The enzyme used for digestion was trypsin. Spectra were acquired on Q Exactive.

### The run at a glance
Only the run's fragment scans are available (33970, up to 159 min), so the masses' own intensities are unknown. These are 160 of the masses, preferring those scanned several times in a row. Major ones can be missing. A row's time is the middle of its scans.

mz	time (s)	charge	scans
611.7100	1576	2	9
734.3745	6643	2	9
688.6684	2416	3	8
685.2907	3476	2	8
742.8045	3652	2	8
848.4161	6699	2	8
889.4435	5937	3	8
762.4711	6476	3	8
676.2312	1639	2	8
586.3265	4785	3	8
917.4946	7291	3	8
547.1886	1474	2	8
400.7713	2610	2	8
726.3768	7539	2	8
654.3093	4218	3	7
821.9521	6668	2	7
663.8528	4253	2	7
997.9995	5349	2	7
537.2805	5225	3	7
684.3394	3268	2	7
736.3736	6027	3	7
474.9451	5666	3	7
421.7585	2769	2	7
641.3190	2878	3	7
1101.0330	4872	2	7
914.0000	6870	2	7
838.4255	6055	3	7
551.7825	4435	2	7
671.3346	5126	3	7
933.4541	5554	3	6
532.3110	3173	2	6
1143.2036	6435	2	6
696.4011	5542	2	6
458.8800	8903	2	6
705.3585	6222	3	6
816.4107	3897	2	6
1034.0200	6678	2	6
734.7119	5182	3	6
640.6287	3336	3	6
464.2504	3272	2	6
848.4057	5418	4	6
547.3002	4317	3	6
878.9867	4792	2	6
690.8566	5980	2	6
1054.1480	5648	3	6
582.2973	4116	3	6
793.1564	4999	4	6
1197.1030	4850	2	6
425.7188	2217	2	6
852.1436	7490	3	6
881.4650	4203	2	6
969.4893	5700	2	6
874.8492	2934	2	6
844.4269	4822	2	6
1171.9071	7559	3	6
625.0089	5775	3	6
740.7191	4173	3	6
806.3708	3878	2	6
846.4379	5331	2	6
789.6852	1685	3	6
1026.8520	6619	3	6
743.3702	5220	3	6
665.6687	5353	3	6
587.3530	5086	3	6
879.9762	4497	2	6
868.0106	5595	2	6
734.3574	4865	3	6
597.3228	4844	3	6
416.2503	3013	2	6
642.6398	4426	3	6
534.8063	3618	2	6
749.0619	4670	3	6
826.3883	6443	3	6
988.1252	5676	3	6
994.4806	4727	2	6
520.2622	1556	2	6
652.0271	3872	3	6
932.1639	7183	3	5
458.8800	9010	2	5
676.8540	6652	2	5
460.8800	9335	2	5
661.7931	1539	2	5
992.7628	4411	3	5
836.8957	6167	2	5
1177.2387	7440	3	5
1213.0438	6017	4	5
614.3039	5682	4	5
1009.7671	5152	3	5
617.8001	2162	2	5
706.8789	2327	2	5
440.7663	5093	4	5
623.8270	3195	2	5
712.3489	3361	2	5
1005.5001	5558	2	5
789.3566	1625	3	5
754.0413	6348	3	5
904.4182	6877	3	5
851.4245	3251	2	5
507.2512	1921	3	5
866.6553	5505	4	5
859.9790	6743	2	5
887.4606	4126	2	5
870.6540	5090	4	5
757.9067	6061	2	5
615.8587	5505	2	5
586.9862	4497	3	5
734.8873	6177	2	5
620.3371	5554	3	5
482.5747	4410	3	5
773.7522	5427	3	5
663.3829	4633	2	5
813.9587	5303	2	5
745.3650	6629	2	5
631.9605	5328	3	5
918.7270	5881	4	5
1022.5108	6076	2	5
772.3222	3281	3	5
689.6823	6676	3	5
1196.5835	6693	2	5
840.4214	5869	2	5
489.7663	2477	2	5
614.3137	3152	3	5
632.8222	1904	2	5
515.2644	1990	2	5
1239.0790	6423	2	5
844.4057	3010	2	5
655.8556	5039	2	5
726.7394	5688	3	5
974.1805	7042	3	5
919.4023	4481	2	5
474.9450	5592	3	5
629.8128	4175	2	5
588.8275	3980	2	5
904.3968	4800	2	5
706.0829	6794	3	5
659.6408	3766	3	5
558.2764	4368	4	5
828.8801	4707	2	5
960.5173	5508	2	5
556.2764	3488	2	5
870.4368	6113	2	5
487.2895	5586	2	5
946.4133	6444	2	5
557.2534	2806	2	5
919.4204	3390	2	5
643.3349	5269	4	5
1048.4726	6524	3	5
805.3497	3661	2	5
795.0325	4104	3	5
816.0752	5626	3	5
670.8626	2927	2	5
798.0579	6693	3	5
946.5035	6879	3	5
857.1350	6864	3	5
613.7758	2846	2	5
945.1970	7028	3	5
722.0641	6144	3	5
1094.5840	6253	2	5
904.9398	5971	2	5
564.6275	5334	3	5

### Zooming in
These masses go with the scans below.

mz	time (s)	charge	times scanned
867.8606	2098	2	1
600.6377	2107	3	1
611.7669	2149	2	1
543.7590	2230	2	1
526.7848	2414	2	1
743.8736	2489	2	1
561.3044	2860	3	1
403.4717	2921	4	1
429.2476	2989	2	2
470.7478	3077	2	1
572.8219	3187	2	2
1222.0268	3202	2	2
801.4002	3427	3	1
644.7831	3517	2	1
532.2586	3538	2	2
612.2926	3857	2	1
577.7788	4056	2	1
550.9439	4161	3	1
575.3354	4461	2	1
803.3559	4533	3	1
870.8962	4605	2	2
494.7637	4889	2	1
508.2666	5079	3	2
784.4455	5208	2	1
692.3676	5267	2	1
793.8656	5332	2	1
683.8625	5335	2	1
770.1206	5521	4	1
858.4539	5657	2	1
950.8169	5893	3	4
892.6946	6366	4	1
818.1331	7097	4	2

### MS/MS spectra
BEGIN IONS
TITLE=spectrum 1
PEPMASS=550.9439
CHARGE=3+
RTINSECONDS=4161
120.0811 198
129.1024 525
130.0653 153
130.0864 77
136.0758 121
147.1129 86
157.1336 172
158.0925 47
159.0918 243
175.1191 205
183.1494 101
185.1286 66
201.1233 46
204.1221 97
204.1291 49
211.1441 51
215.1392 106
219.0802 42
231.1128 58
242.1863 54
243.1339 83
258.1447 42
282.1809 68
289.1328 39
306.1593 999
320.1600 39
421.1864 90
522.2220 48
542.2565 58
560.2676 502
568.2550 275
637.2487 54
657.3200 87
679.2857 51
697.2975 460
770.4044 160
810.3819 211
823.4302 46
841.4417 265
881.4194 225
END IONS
Best match: KAGSSEPLAIEFDMR
P(correct): 99%
Explained peaks: 175.1191 (y1), 306.1593 (y2), 421.1864 (y3), 568.2550 (y4), 697.2975 (y5), 810.3819 (y6), 881.4194 (y7), 560.2676 (b6), 657.3200 (b7), 770.4044 (b8), 841.4417 (b9), 158.0925 (y1-NH3), 289.1328 (y2-NH3), 679.2857 (y5-H2O), 120.0811 (b3-H2O^2), 542.2565 (b6-H2O), 320.1600 (b7-H2O^2), 823.4302 (b9-H2O), 157.1336 (int. LA-CO), 183.1494 (int. PL-CO), 185.1286 (int. LA), 211.1441 (int. PL), 215.1392 (int. IE-CO), 243.1339 (int. IE), 282.1809 (int. PLA)

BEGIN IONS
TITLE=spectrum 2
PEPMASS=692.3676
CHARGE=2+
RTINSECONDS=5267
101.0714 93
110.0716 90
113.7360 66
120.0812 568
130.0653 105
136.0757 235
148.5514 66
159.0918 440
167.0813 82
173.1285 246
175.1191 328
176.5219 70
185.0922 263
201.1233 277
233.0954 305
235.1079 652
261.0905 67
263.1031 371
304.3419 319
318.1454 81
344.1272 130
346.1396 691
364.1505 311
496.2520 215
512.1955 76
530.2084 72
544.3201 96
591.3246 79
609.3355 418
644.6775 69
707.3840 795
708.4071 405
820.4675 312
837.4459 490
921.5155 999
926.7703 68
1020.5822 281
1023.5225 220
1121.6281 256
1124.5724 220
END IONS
Best match: DFTVTIYNAIAR
P(correct): 99%
Explained peaks: 175.1191 (y1), 544.3201 (y5), 707.3840 (y6), 820.4675 (y7), 921.5155 (y8), 1020.5822 (y9), 1121.6281 (y10), 263.1031 (b2), 364.1505 (b3), 346.1396 (b3-H2O), 235.1079 (a2), 173.1285 (int. TV-CO), 201.1233 (int. TV), 120.0812 (immonium F), 136.0757 (immonium Y)
Looks chimeric with: EMTWEVLSFSR (2+, m/z 692.83): 261.0905 (b2), 496.2520 (y4), 609.3355 (y5), 708.4071 (y6), 837.4459 (y7), 1023.5225 (y8), 1124.5724 (y9)

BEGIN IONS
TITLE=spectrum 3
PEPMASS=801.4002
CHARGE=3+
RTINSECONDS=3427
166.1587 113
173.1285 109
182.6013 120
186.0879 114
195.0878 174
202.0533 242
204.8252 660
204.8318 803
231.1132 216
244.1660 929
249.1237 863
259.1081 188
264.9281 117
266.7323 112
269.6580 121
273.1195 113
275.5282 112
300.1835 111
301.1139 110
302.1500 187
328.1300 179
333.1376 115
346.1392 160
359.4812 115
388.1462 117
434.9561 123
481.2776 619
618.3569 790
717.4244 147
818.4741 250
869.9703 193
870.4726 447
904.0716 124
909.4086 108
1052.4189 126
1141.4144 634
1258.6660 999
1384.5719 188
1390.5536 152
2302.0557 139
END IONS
Best match: Q[+0.9840]FSGQDPPTGKPEDVTVGTITAR
P(correct): 50%
Competing matches: QFSGQ[+0.9840]DPPTGKPEDVTVGTITAR - 10%
Explained peaks, taking the likeliest candidate: 618.3569 (y6), 717.4244 (y7), 818.4741 (y8), 1258.6660 (y12), 869.9703 (y17^2), 259.1081 (b2-H2O), 346.1392 (b3-H2O), 249.1237 (a2), 273.1195 (int. SGQ), 301.1139 (int. GQD), 388.1462 (int. SGQD), 481.2776 (int. PPTGK)

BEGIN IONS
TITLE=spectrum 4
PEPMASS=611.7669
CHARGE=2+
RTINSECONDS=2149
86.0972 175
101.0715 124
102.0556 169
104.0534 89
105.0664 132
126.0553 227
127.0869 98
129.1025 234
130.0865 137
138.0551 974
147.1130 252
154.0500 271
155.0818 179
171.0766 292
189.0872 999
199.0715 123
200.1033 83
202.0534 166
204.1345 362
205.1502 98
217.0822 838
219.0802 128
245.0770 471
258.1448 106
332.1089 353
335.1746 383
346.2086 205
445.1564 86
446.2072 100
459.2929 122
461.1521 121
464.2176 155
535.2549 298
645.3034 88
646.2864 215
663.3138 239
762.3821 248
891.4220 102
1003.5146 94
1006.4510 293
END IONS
Best match: SEDEVQAEMGK
P(correct): 99%
Explained peaks: 147.1130 (y1), 204.1345 (y2), 335.1746 (y3), 464.2176 (y4), 535.2549 (y5), 663.3138 (y6), 762.3821 (y7), 891.4220 (y8), 1006.4510 (y9), 217.0822 (b2), 332.1089 (b3), 461.1521 (b4), 129.1025 (y1-H2O), 130.0865 (y1-NH3), 446.2072 (y4-H2O), 645.3034 (y6-H2O), 646.2864 (y6-NH3), 199.0715 (b2-H2O), 189.0872 (a2), 200.1033 (int. QA), 245.0770 (int. ED), 101.0715 (immonium Q), 102.0556 (immonium E), 104.0534 (immonium M)

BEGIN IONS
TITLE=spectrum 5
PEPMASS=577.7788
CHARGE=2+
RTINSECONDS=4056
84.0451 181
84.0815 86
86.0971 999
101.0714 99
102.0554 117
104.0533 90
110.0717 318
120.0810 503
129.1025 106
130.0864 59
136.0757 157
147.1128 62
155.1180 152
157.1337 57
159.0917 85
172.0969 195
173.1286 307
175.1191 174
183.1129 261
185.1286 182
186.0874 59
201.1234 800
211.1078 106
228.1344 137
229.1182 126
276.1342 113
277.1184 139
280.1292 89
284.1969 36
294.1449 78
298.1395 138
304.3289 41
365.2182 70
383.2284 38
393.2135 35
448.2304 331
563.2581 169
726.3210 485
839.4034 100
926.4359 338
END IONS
Best match: EVSIYDWSR
P(correct): 99%
Explained peaks: 175.1191 (y1), 448.2304 (y3), 563.2581 (y4), 726.3210 (y5), 839.4034 (y6), 926.4359 (y7), 229.1182 (b2), 211.1078 (b2-H2O), 298.1395 (b3-H2O), 102.0554 (a1), 201.1234 (a2), 84.0451 (immonium E-H2O), 86.0971 (immonium L/I), 136.0757 (immonium Y), 159.0917 (immonium W)

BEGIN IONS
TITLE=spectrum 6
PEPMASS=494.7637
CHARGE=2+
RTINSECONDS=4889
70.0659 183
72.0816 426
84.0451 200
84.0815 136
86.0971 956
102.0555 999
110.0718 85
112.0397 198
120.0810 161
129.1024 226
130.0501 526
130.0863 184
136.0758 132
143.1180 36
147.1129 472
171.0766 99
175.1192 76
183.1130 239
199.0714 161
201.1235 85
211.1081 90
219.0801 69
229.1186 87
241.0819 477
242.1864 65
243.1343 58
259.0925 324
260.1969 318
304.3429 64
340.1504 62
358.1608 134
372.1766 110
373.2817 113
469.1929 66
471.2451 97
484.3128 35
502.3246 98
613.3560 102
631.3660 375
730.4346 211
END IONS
Best match: EEIDEILK
P(correct): 99%
Explained peaks: 147.1129 (y1), 260.1969 (y2), 373.2817 (y3), 502.3246 (y4), 730.4346 (y6), 259.0925 (b2), 372.1766 (b3), 129.1024 (y1-H2O), 130.0863 (y1-NH3), 242.1864 (y2-H2O), 484.3128 (y4-H2O), 241.0819 (b2-H2O), 469.1929 (b4-H2O), 102.0555 (a1), 201.1235 (int. ID-CO), 229.1186 (int. ID), 243.1343 (int. EI), 340.1504 (int. EID-H2O), 358.1608 (int. EID), 471.2451 (int. IDEI), 84.0451 (immonium E-H2O), 84.0815 (immonium K-NH3), 86.0971 (immonium L/I)

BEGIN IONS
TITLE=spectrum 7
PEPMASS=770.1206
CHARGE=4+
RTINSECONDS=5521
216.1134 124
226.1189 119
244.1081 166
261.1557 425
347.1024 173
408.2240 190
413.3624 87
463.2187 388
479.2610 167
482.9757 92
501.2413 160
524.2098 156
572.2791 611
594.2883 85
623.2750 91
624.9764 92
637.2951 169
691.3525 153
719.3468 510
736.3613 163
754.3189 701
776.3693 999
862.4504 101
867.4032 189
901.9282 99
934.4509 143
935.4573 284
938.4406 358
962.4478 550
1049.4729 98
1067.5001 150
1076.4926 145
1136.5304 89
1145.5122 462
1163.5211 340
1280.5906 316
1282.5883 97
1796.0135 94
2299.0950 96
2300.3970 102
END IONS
Best match: NRTEAFGWNSIIVDGHDVQALC[+57.0215]DAFNK
P(correct): 99%
Explained peaks: 261.1557 (y2), 408.2240 (y3), 479.2610 (y4), 594.2883 (y5), 754.3189 (y6), 867.4032 (y7), 938.4406 (y8), 1280.5906 (y11), 501.2413 (b4), 572.2791 (b5), 719.3468 (b6), 776.3693 (b7), 962.4478 (b8), 1076.4926 (b9), 1163.5211 (b10), 1049.4729 (y9-NH3), 1145.5122 (b10-H2O), 691.3525 (a6), 934.4509 (a8), 216.1134 (int. GW-CO), 244.1081 (int. GW), 347.1024 (int. C[+57.0215]DA)

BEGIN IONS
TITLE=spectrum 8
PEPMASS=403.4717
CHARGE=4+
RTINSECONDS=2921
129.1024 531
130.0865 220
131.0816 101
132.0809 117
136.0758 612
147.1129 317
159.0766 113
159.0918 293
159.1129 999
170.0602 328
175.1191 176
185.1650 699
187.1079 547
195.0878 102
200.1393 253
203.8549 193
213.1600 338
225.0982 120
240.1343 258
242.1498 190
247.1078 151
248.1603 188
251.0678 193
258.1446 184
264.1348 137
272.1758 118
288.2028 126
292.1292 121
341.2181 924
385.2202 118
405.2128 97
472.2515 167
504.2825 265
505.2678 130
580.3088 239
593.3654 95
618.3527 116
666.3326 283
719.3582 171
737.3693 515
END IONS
Best match: VIQYLASVAGHSHTK
P(correct): 99%
Explained peaks: 147.1129 (y1), 248.1603 (y2), 385.2202 (y3), 472.2515 (y4), 666.3326 (y6), 737.3693 (y7), 213.1600 (b2), 341.2181 (b3), 504.2825 (b4), 129.1024 (y1-H2O), 130.0865 (y1-NH3), 719.3582 (y7-H2O), 185.1650 (a2), 131.0816 (int. AS-CO), 159.0766 (int. AS), 159.1129 (int. SV-CO), 187.1079 (int. SV), 195.0878 (int. GH), 225.0982 (int. HS), 240.1343 (int. ASV-H2O), 242.1498 (int. IQ), 258.1446 (int. ASV), 264.1348 (int. QY-CO), 292.1292 (int. QY), 405.2128 (int. IQY), 136.0758 (immonium Y)

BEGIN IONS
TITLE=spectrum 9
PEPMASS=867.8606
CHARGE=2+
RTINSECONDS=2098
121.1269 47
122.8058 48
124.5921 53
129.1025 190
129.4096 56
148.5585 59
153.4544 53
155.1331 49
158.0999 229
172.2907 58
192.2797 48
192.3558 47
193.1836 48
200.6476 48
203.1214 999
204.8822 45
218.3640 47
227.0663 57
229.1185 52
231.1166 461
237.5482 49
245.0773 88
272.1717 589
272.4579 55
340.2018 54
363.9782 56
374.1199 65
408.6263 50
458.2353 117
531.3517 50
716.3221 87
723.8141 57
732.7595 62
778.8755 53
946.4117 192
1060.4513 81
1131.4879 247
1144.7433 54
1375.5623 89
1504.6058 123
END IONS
Best match: MVEDEANTEEEGEPR
P(correct): 75%
Explained peaks: 272.1717 (y2), 458.2353 (y4), 716.3221 (y6), 946.4117 (y8), 1060.4513 (y9), 1131.4879 (y10), 1375.5623 (y12), 1504.6058 (y13), 231.1166 (b2), 203.1214 (a2), 227.0663 (int. ED-H2O), 229.1185 (int. VE), 245.0773 (int. ED), 374.1199 (int. EDE)

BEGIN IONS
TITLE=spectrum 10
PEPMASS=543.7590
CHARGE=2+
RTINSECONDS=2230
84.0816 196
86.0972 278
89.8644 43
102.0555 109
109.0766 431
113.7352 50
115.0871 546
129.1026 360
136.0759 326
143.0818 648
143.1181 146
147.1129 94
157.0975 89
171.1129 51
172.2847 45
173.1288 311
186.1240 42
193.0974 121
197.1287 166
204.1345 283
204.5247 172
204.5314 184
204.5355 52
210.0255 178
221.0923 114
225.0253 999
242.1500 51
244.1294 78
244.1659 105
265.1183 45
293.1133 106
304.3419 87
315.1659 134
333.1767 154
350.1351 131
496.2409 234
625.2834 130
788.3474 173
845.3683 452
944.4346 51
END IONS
Best match: AAVGYEYEGK
P(correct): 99%
Explained peaks: 147.1129 (y1), 204.1345 (y2), 333.1767 (y3), 496.2409 (y4), 625.2834 (y5), 788.3474 (y6), 845.3683 (y7), 944.4346 (y8), 143.0818 (b2), 242.1500 (b3), 129.1026 (y1-H2O), 186.1240 (y2-H2O), 315.1659 (y3-H2O), 115.0871 (a2), 143.1181 (int. AV-CO), 157.0975 (int. VG), 171.1129 (int. AV), 193.0974 (int. GY-CO), 221.0923 (int. GY), 265.1183 (int. YE-CO), 293.1133 (int. YE), 350.1351 (int. GYE), 84.0816 (immonium K-NH3), 102.0555 (immonium E), 136.0759 (immonium Y)

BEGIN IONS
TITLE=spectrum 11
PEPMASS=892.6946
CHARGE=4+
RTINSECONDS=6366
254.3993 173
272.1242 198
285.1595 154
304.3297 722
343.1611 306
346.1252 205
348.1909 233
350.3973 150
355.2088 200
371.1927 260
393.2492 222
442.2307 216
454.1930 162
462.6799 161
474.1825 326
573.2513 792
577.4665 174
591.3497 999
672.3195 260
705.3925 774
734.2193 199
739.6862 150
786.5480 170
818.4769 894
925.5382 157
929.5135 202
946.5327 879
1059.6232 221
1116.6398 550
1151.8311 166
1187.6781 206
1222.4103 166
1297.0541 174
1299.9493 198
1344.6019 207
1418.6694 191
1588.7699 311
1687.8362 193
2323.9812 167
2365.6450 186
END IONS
Best match: TEDQVVSSDFISDTHSSVFDALAGIQLNPTFVK
P(correct): 90%
Explained peaks: 393.2492 (y3), 591.3497 (y5), 705.3925 (y6), 818.4769 (y7), 946.5327 (y8), 1059.6232 (y9), 1116.6398 (y10), 1187.6781 (y11), 346.1252 (b3), 474.1825 (b4), 573.2513 (b5), 672.3195 (b6), 929.5135 (y8-NH3), 343.1611 (int. DQV), 348.1909 (int. FIS), 371.1927 (int. DALA), 442.2307 (int. DQVV)

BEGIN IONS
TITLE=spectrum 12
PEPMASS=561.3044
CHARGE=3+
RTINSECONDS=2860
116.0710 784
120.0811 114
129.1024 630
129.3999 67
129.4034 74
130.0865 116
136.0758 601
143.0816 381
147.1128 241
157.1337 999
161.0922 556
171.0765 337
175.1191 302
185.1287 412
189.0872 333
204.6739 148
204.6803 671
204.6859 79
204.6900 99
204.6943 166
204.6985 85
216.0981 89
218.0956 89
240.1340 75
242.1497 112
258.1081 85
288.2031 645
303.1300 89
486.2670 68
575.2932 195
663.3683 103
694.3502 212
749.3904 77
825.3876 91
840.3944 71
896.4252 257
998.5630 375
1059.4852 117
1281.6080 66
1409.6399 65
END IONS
Best match: LAGDGNRPTAAQIELR
P(correct): 90%
Explained peaks: 175.1191 (y1), 288.2031 (y2), 998.5630 (y9), 663.3683 (y12^2), 749.3904 (y14^2), 185.1287 (b2), 242.1497 (b3), 157.1337 (a2)

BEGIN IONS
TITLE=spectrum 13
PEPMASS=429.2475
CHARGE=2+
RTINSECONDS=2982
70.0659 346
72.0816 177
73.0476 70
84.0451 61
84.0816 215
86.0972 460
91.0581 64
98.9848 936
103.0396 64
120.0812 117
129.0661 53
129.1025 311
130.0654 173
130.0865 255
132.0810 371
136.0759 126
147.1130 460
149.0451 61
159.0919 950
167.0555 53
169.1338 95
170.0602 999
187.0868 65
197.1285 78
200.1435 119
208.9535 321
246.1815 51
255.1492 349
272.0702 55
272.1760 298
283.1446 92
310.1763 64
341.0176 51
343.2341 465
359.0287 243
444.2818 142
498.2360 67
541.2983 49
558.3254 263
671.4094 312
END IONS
Best match: WLNTPVK
P(correct): 99%
Explained peaks: 147.1130 (y1), 246.1815 (y2), 343.2341 (y3), 444.2818 (y4), 558.3254 (y5), 671.4094 (y6), 129.1025 (y1-H2O), 130.0865 (y1-NH3), 541.2983 (y5-NH3), 498.2360 (b4-NH3), 272.1760 (a2), 169.1338 (int. PV-CO), 197.1285 (int. PV), 70.0659 (immonium P), 72.0816 (immonium V), 84.0816 (immonium K-NH3), 86.0972 (immonium L/I), 159.0919 (immonium W)

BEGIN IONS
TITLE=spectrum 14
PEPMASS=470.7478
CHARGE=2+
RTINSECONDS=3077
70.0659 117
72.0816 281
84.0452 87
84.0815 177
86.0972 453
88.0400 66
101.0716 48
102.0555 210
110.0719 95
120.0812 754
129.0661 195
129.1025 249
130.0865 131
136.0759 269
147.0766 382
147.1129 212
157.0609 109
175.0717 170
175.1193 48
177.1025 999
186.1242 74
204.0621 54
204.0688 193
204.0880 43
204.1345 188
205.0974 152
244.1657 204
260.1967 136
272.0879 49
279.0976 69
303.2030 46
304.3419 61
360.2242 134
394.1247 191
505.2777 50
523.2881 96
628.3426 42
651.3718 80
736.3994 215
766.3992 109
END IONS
Best match: GFGGVYGVGK
P(correct): 99%
Explained peaks: 147.1129 (y1), 204.1345 (y2), 303.2030 (y3), 360.2242 (y4), 523.2881 (y5), 736.3994 (y8), 205.0974 (b2), 129.1025 (y1-H2O), 130.0865 (y1-NH3), 186.1242 (y2-H2O), 177.1025 (a2), 72.0816 (immonium V), 84.0815 (immonium K-NH3), 120.0812 (immonium F), 136.0759 (immonium Y)

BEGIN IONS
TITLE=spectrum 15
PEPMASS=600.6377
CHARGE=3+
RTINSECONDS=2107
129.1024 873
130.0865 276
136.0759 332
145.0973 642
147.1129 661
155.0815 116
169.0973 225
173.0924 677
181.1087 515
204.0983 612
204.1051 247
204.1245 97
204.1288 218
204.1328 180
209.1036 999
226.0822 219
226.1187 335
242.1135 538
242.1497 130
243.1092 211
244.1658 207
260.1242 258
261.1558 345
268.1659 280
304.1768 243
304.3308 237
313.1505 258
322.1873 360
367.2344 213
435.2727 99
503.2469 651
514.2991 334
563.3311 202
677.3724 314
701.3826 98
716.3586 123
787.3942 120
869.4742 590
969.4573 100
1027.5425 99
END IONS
Best match: HALLQNPGSAHC[+57.0215]PGVNK
P(correct): 99%
Explained peaks: 147.1129 (y1), 261.1558 (y2), 514.2991 (y5), 969.4573 (y9), 209.1036 (b2), 322.1873 (b3), 435.2727 (b4), 563.3311 (b5), 677.3724 (b6), 129.1024 (y1-H2O), 130.0865 (y1-NH3), 787.3942 (y15-H2O^2), 304.1768 (b3-H2O), 181.1087 (a2), 242.1135 (int. PGS), 313.1505 (int. PGSA)

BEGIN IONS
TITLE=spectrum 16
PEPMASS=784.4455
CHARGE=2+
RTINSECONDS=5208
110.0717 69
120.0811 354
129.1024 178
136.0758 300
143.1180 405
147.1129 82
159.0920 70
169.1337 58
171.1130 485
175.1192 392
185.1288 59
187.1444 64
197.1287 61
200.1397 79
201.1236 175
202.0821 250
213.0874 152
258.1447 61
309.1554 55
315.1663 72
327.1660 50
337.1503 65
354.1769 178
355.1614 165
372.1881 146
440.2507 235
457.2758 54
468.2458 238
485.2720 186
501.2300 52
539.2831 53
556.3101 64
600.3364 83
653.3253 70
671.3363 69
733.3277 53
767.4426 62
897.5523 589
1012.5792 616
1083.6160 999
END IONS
Best match: GLSNIADIPGLTQLR
P(correct): 99%
Explained peaks: 175.1192 (y1), 897.5523 (y8), 1012.5792 (y9), 1083.6160 (y10), 171.1130 (b2), 258.1447 (b3), 372.1881 (b4), 485.2720 (b5), 556.3101 (b6), 671.3363 (b7), 767.4426 (y7-NH3), 354.1769 (b4-H2O), 355.1614 (b4-NH3), 468.2458 (b5-NH3), 539.2831 (b6-NH3), 653.3253 (b7-H2O), 143.1180 (a2), 457.2758 (a5), 185.1288 (int. IA), 201.1236 (int. LS), 202.0821 (int. SN), 315.1663 (int. LSN)

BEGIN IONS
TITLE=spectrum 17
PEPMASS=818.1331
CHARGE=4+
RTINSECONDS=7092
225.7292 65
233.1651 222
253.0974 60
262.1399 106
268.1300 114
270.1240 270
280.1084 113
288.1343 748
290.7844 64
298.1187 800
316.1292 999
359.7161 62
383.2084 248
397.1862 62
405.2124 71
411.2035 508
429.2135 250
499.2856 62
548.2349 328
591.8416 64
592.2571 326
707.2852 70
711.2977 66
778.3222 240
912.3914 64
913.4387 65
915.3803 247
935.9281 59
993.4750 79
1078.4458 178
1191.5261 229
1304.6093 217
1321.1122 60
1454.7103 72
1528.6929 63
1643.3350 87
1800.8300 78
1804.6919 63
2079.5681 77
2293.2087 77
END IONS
Best match: EWLFPTSFDYLAAEASHLIYHADSNEDK
P(correct): 90%
Explained peaks: 262.1399 (y2), 592.2571 (y5), 707.2852 (y6), 778.3222 (y7), 915.3803 (y8), 1078.4458 (y9), 1191.5261 (y10), 1304.6093 (y11), 1528.6929 (y13), 935.9281 (y17^2), 316.1292 (b2), 429.2135 (b3), 298.1187 (b2-H2O), 411.2035 (b3-H2O), 288.1343 (a2), 548.2349 (int. PTSFD), 711.2977 (int. PTSFDY)

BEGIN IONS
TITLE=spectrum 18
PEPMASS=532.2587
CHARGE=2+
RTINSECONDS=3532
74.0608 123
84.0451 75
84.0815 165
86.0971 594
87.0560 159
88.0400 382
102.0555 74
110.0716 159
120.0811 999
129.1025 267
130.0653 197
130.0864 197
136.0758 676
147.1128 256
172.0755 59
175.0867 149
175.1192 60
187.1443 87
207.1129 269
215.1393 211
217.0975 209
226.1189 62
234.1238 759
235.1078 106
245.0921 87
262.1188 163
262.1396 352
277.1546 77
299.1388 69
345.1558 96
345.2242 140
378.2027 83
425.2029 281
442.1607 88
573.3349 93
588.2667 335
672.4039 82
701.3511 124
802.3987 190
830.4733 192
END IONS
Best match: NFTIYYDK
P(correct): 99%
Explained peaks: 147.1128 (y1), 262.1396 (y2), 425.2029 (y3), 588.2667 (y4), 701.3511 (y5), 802.3987 (y6), 262.1188 (b2), 129.1025 (y1-H2O), 130.0864 (y1-NH3), 245.0921 (b2-NH3), 345.1558 (b3-H2O), 87.0560 (a1), 234.1238 (a2), 187.1443 (int. TI-CO), 215.1393 (int. TI), 277.1546 (int. IY), 378.2027 (int. TIY), 442.1607 (int. YYD), 74.0608 (immonium T), 84.0815 (immonium K-NH3), 86.0971 (immonium L/I), 88.0400 (immonium D), 120.0811 (immonium F), 136.0758 (immonium Y)
Looks chimeric with: AYGTVIDGLR (2+, m/z 532.79): 175.1192 (y1), 235.1078 (b2), 345.2242 (y3), 573.3349 (y5), 672.4039 (y6), 830.4733 (y8)

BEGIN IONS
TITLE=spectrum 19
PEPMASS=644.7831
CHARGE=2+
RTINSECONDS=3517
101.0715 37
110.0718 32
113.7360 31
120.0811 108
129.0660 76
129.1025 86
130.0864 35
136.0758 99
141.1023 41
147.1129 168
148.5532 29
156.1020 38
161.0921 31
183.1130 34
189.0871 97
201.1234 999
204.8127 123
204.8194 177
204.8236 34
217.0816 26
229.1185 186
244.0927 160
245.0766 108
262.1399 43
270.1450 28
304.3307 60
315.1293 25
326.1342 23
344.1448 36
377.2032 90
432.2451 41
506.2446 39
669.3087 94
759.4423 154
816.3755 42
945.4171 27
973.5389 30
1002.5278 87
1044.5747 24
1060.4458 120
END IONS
Best match: DIDEFYETEK
P(correct): 99%
Explained peaks: 147.1129 (y1), 377.2032 (y3), 506.2446 (y4), 669.3087 (y5), 816.3755 (y6), 945.4171 (y7), 1060.4458 (y8), 229.1185 (b2), 344.1448 (b3), 129.1025 (y1-H2O), 130.0864 (y1-NH3), 326.1342 (b3-H2O), 201.1234 (a2), 217.0816 (int. DE-CO), 245.0766 (int. DE), 120.0811 (immonium F), 136.0758 (immonium Y)

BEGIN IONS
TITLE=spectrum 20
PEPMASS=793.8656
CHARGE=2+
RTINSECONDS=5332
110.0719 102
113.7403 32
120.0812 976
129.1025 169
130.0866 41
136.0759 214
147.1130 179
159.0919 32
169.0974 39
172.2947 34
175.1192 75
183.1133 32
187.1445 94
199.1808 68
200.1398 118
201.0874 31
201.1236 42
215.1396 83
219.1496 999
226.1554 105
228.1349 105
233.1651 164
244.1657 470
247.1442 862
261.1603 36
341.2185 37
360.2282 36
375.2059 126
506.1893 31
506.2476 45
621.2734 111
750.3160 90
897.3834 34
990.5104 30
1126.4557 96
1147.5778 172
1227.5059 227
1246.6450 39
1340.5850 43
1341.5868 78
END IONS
Best match: VFITDNFEDMMPK
P(correct): 99%
Explained peaks: 147.1130 (y1), 244.1657 (y2), 375.2059 (y3), 506.2476 (y4), 621.2734 (y5), 750.3160 (y6), 897.3834 (y7), 1126.4557 (y9), 1227.5059 (y10), 1340.5850 (y11), 247.1442 (b2), 360.2282 (b3), 129.1025 (y1-H2O), 130.0866 (y1-NH3), 226.1554 (y2-H2O), 219.1496 (a2), 187.1445 (int. IT-CO), 215.1396 (int. IT), 233.1651 (int. FI-CO), 261.1603 (int. FI), 506.1893 (int. DNFE), 120.0812 (immonium F)

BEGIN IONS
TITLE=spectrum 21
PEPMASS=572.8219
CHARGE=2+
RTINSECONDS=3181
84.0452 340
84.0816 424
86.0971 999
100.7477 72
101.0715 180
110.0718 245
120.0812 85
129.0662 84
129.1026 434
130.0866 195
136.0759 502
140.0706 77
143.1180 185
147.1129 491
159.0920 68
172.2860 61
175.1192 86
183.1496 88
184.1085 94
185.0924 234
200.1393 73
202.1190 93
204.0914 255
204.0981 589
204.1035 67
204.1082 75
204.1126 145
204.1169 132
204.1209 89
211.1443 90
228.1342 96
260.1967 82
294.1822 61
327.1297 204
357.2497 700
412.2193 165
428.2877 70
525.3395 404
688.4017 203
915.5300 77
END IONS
Best match: QTGGLYPAPLK
P(correct): 99%
Explained peaks: 147.1129 (y1), 260.1967 (y2), 357.2497 (y3), 428.2877 (y4), 525.3395 (y5), 688.4017 (y6), 915.5300 (y9), 129.1026 (y1-H2O), 130.0866 (y1-NH3), 327.1297 (b4-NH3), 101.0715 (a1), 202.1190 (a2), 183.1496 (int. PL-CO), 211.1443 (int. PL), 228.1342 (int. GGL), 84.0452 (immonium Q-NH3), 84.0816 (immonium K-NH3), 86.0971 (immonium L/I), 136.0759 (immonium Y)

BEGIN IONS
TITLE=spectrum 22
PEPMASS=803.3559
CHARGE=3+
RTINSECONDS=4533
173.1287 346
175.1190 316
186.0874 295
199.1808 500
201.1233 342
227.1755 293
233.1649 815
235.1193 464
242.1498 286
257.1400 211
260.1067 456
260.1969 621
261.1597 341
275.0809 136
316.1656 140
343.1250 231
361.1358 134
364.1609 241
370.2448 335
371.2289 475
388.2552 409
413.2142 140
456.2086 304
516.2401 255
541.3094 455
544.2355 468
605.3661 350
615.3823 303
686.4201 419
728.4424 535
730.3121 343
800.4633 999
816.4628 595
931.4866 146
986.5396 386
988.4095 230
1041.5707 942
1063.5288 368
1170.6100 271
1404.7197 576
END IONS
Best match: VC[+57.0215]FHWGSNC[+57.0215]C[+57.0215]NWNANIQIK
P(correct): 99%
Explained peaks: 260.1969 (y2), 388.2552 (y3), 615.3823 (y5), 686.4201 (y6), 800.4633 (y7), 986.5396 (y8), 260.1067 (b2), 544.2355 (b4), 730.3121 (b5), 988.4095 (b8), 370.2448 (y3-H2O), 371.2289 (y3-NH3), 516.2401 (a4), 413.2142 (int. NANI)
Looks chimeric with: ISGDTIFVTAPHEPTDGIIGVNR (3+, m/z 803.75): 175.1190 (y1), 201.1233 (b2), 728.4424 (y7), 1041.5707 (y10), 1170.6100 (y11), 1404.7197 (y13)

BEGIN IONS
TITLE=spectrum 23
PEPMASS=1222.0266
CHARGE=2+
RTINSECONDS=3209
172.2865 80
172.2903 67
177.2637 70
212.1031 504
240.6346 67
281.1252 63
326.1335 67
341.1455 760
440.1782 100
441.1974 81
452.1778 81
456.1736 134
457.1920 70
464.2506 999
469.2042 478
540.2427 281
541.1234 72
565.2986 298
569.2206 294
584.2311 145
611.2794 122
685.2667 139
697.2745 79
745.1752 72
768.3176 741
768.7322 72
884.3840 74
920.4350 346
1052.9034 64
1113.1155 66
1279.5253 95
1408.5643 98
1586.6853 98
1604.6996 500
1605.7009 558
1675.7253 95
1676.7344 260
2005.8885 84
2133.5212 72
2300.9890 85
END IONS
Best match: [+42.0106]-ADPNEQAAPVEDDEPEETPGYK
P(correct): 99%
Explained peaks: 464.2506 (y4), 565.2986 (y5), 920.4350 (y8), 1408.5643 (y12), 1604.6996 (y14), 1675.7253 (y15), 326.1335 (b3), 440.1782 (b4), 569.2206 (b5), 697.2745 (b6), 768.3176 (b7), 1279.5253 (b12), 1586.6853 (y14-H2O), 212.1031 (int. PN), 341.1455 (int. PNE), 441.1974 (int. PVED), 456.1736 (int. DPNE), 457.1920 (int. PEET), 469.2042 (int. PNEQ), 540.2427 (int. PNEQA), 611.2794 (int. PNEQAA), 685.2667 (int. PVEDDE), 1605.7009 (y14 13C)

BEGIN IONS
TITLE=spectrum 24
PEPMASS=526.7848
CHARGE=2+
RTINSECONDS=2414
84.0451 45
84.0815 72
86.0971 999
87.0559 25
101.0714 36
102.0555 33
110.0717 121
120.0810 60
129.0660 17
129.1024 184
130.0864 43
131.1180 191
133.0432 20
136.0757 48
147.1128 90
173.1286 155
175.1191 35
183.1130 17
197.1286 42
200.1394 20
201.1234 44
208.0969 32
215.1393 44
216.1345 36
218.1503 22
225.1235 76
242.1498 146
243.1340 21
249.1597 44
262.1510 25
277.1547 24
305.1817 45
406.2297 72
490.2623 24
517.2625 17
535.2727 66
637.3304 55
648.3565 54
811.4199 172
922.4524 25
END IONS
Best match: IQYIETSAK
P(correct): 99%
Explained peaks: 147.1128 (y1), 218.1503 (y2), 305.1817 (y3), 406.2297 (y4), 535.2727 (y5), 648.3565 (y6), 811.4199 (y7), 242.1498 (b2), 129.1024 (y1-H2O), 130.0864 (y1-NH3), 200.1394 (y2-H2O), 201.1234 (y2-NH3), 517.2625 (y5-H2O), 922.4524 (y8-NH3), 225.1235 (b2-NH3), 215.1393 (int. IE-CO), 243.1340 (int. IE), 249.1597 (int. YI-CO), 277.1547 (int. YI), 84.0451 (immonium E-H2O), 84.0815 (immonium K-NH3), 86.0971 (immonium L/I), 101.0714 (immonium Q), 102.0555 (immonium E), 136.0757 (immonium Y)

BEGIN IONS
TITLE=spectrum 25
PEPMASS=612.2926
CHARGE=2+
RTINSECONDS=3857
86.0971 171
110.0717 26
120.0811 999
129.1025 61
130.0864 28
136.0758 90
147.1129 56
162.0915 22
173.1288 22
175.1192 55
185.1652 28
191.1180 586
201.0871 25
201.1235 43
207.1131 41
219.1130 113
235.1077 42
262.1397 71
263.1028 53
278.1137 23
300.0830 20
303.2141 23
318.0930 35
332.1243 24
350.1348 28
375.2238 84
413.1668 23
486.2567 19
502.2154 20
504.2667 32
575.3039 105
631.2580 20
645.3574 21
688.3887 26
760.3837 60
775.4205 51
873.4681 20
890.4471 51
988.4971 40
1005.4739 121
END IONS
Best match: AFDDSIAELDK
P(correct): 99%
Explained peaks: 147.1129 (y1), 262.1397 (y2), 375.2238 (y3), 504.2667 (y4), 575.3039 (y5), 688.3887 (y6), 775.4205 (y7), 890.4471 (y8), 1005.4739 (y9), 219.1130 (b2), 129.1025 (y1-H2O), 130.0864 (y1-NH3), 486.2567 (y4-H2O), 191.1180 (a2), 173.1288 (int. SI-CO), 201.0871 (int. AE), 201.1235 (int. SI), 263.1028 (int. FD), 300.0830 (int. DDS-H2O), 318.0930 (int. DDS), 86.0971 (immonium L/I), 120.0811 (immonium F)
Looks chimeric with: FSDIDEVIER (2+, m/z 611.80): 175.1192 (y1), 235.1077 (b2), 350.1348 (b3), 645.3574 (y5), 760.3837 (y6), 873.4681 (y7), 988.4971 (y8)

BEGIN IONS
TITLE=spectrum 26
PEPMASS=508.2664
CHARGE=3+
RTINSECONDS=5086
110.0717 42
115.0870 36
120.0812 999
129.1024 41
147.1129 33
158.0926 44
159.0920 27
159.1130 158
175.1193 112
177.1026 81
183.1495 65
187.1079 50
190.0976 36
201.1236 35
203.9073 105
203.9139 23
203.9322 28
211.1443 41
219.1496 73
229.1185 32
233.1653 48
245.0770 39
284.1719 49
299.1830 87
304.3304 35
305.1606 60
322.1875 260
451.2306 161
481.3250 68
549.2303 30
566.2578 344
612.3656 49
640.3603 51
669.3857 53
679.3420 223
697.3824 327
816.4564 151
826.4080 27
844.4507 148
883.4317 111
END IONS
Best match: AARPLMGFIDEFR
P(correct): 99%
Explained peaks: 175.1193 (y1), 322.1875 (y2), 451.2306 (y3), 566.2578 (y4), 679.3420 (y5), 826.4080 (y6), 883.4317 (y7), 299.1830 (b3), 640.3603 (b6), 697.3824 (b7), 844.4507 (b8), 158.0926 (y1-NH3), 305.1606 (y2-NH3), 549.2303 (y4-NH3), 115.0870 (a2), 612.3656 (a6), 669.3857 (a7), 816.4564 (a8), 183.1495 (int. PL-CO), 201.1236 (int. ID-CO), 211.1443 (int. PL), 229.1185 (int. ID), 245.0770 (int. DE), 120.0812 (immonium F)

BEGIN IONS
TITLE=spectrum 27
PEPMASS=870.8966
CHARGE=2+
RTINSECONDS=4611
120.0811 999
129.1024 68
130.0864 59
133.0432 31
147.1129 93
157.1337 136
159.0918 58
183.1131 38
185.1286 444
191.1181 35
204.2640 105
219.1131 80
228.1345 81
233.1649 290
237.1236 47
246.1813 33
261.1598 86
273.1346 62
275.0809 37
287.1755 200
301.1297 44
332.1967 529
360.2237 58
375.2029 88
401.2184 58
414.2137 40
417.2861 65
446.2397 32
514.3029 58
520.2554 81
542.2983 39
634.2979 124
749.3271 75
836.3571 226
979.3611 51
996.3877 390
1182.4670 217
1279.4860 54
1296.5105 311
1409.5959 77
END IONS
Best match: unassigned

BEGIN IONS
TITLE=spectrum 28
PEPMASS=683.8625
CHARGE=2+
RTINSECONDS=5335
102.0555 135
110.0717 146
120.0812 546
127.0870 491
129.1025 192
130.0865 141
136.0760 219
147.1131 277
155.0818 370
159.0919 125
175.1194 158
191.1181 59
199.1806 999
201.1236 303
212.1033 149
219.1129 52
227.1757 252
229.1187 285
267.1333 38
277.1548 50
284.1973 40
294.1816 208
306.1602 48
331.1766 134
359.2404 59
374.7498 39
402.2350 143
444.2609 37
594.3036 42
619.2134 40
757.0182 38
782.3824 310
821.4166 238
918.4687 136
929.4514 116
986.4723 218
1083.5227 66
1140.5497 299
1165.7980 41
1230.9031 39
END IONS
Best match: LIGPGFSTNWFK
P(correct): 99%
Explained peaks: 147.1131 (y1), 294.1816 (y2), 594.3036 (y4), 782.3824 (y6), 929.4514 (y7), 986.4723 (y8), 1083.5227 (y9), 1140.5497 (y10), 227.1757 (b2), 284.1973 (b3), 129.1025 (y1-H2O), 130.0865 (y1-NH3), 277.1548 (y2-NH3), 199.1806 (a2), 127.0870 (int. GP-CO), 155.0818 (int. GP), 212.1033 (int. GPG), 120.0812 (immonium F), 159.0919 (immonium W)

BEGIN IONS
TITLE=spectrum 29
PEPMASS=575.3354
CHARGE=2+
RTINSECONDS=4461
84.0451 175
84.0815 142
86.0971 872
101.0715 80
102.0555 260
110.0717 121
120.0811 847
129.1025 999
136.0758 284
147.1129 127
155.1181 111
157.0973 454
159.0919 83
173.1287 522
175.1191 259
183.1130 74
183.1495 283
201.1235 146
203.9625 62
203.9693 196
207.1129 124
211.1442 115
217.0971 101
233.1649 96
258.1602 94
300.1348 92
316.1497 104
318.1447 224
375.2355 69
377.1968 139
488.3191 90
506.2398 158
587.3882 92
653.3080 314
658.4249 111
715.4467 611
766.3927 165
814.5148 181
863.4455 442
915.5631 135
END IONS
Best match: FSTVGAVLSIR
P(correct): 99%
Explained peaks: 175.1191 (y1), 375.2355 (y3), 488.3191 (y4), 587.3882 (y5), 658.4249 (y6), 715.4467 (y7), 814.5148 (y8), 915.5631 (y9), 217.0971 (b2-H2O), 318.1447 (b3-H2O), 207.1129 (a2), 86.0971 (immonium L/I), 120.0811 (immonium F)

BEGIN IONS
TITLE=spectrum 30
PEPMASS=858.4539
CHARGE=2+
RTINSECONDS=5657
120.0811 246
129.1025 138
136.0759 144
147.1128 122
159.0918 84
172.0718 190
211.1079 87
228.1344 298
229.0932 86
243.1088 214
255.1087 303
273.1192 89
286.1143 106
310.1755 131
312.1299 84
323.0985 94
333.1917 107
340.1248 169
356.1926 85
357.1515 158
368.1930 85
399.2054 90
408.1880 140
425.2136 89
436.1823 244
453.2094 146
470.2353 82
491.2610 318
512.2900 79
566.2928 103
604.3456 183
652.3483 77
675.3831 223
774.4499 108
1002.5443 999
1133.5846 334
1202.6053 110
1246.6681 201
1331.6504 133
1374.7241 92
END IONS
Best match: LNNGALMPMVALGTWK
P(correct): 99%
Explained peaks: 147.1128 (y1), 333.1917 (y2), 491.2610 (y4), 604.3456 (y5), 675.3831 (y6), 774.4499 (y7), 1002.5443 (y9), 1133.5846 (y10), 1246.6681 (y11), 1374.7241 (y13), 228.1344 (b2), 470.2353 (b5), 129.1025 (y1-H2O), 211.1079 (b2-NH3), 453.2094 (b5-NH3), 566.2928 (b6-NH3), 172.0718 (int. NG), 229.0932 (int. NN), 243.1088 (int. NGA), 286.1143 (int. NNG), 356.1926 (int. NGAL), 357.1515 (int. NNGA), 399.2054 (int. PMVA), 512.2900 (int. PMVAL), 159.0918 (immonium W)

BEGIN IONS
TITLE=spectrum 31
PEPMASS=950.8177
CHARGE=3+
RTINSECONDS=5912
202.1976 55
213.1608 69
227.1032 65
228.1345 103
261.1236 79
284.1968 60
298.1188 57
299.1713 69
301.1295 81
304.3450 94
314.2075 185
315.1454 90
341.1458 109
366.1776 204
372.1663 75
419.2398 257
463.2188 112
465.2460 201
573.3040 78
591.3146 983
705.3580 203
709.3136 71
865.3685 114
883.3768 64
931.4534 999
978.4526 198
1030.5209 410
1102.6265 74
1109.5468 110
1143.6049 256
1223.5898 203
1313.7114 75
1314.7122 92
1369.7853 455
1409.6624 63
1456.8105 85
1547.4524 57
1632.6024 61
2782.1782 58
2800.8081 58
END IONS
Best match: none found

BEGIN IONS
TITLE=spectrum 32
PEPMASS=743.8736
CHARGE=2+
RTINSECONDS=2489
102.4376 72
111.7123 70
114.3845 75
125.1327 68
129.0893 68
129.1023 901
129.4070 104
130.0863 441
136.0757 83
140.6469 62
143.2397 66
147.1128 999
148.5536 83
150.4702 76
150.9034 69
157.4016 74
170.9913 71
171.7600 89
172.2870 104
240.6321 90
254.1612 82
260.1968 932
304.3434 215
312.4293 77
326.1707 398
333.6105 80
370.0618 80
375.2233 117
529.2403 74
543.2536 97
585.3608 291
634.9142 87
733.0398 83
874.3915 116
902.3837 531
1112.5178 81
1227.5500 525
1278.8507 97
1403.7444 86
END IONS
Best match: RPSSDTEEPIDLK
P(correct): 99%
Explained peaks: 147.1128 (y1), 260.1968 (y2), 375.2233 (y3), 585.3608 (y5), 254.1612 (b2), 543.2536 (b5), 902.3837 (b8), 1112.5178 (b10), 1227.5500 (b11), 129.1023 (y1-H2O), 130.0863 (y1-NH3), 874.3915 (a8), 326.1707 (int. PID)

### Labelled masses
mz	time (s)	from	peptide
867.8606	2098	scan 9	MVEDEANTEEEGEPR (uncertain)
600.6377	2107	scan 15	HALLQNPGSAHC[+57.0215]PGVNK
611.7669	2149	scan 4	SEDEVQAEMGK
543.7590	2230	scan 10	AAVGYEYEGK
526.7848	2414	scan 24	IQYIETSAK
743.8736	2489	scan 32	RPSSDTEEPIDLK
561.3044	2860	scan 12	LAGDGNRPTAAQIELR
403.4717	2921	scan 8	VIQYLASVAGHSHTK
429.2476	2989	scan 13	WLNTPVK
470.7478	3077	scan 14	GFGGVYGVGK
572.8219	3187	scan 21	QTGGLYPAPLK
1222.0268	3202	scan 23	[+42.0106]-ADPNEQAAPVEDDEPEETPGYK
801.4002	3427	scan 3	Q[+0.9840]FSGQDPPTGKPEDVTVGTITAR (only a guess)
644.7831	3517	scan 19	DIDEFYETEK
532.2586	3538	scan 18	NFTIYYDK
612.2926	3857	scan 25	AFDDSIAELDK
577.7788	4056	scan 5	EVSIYDWSR
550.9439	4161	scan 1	KAGSSEPLAIEFDMR
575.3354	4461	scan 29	FSTVGAVLSIR
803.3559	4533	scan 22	VC[+57.0215]FHWGSNC[+57.0215]C[+57.0215]NWNANIQIK
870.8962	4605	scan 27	unassigned
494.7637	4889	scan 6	EEIDEILK
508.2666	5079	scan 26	AARPLMGFIDEFR
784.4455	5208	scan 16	GLSNIADIPGLTQLR
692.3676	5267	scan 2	DFTVTIYNAIAR
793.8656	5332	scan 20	VFITDNFEDMMPK
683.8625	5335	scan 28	LIGPGFSTNWFK
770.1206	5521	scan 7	NRTEAFGWNSIIVDGHDVQALC[+57.0215]DAFNK
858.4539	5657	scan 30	LNNGALMPMVALGTWK
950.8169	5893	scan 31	unassigned
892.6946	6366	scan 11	TEDQVVSSDFISDTHSSVFDALAGIQLNPTFVK
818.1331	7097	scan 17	EWLFPTSFDYLAAEASHLIYHADSNEDK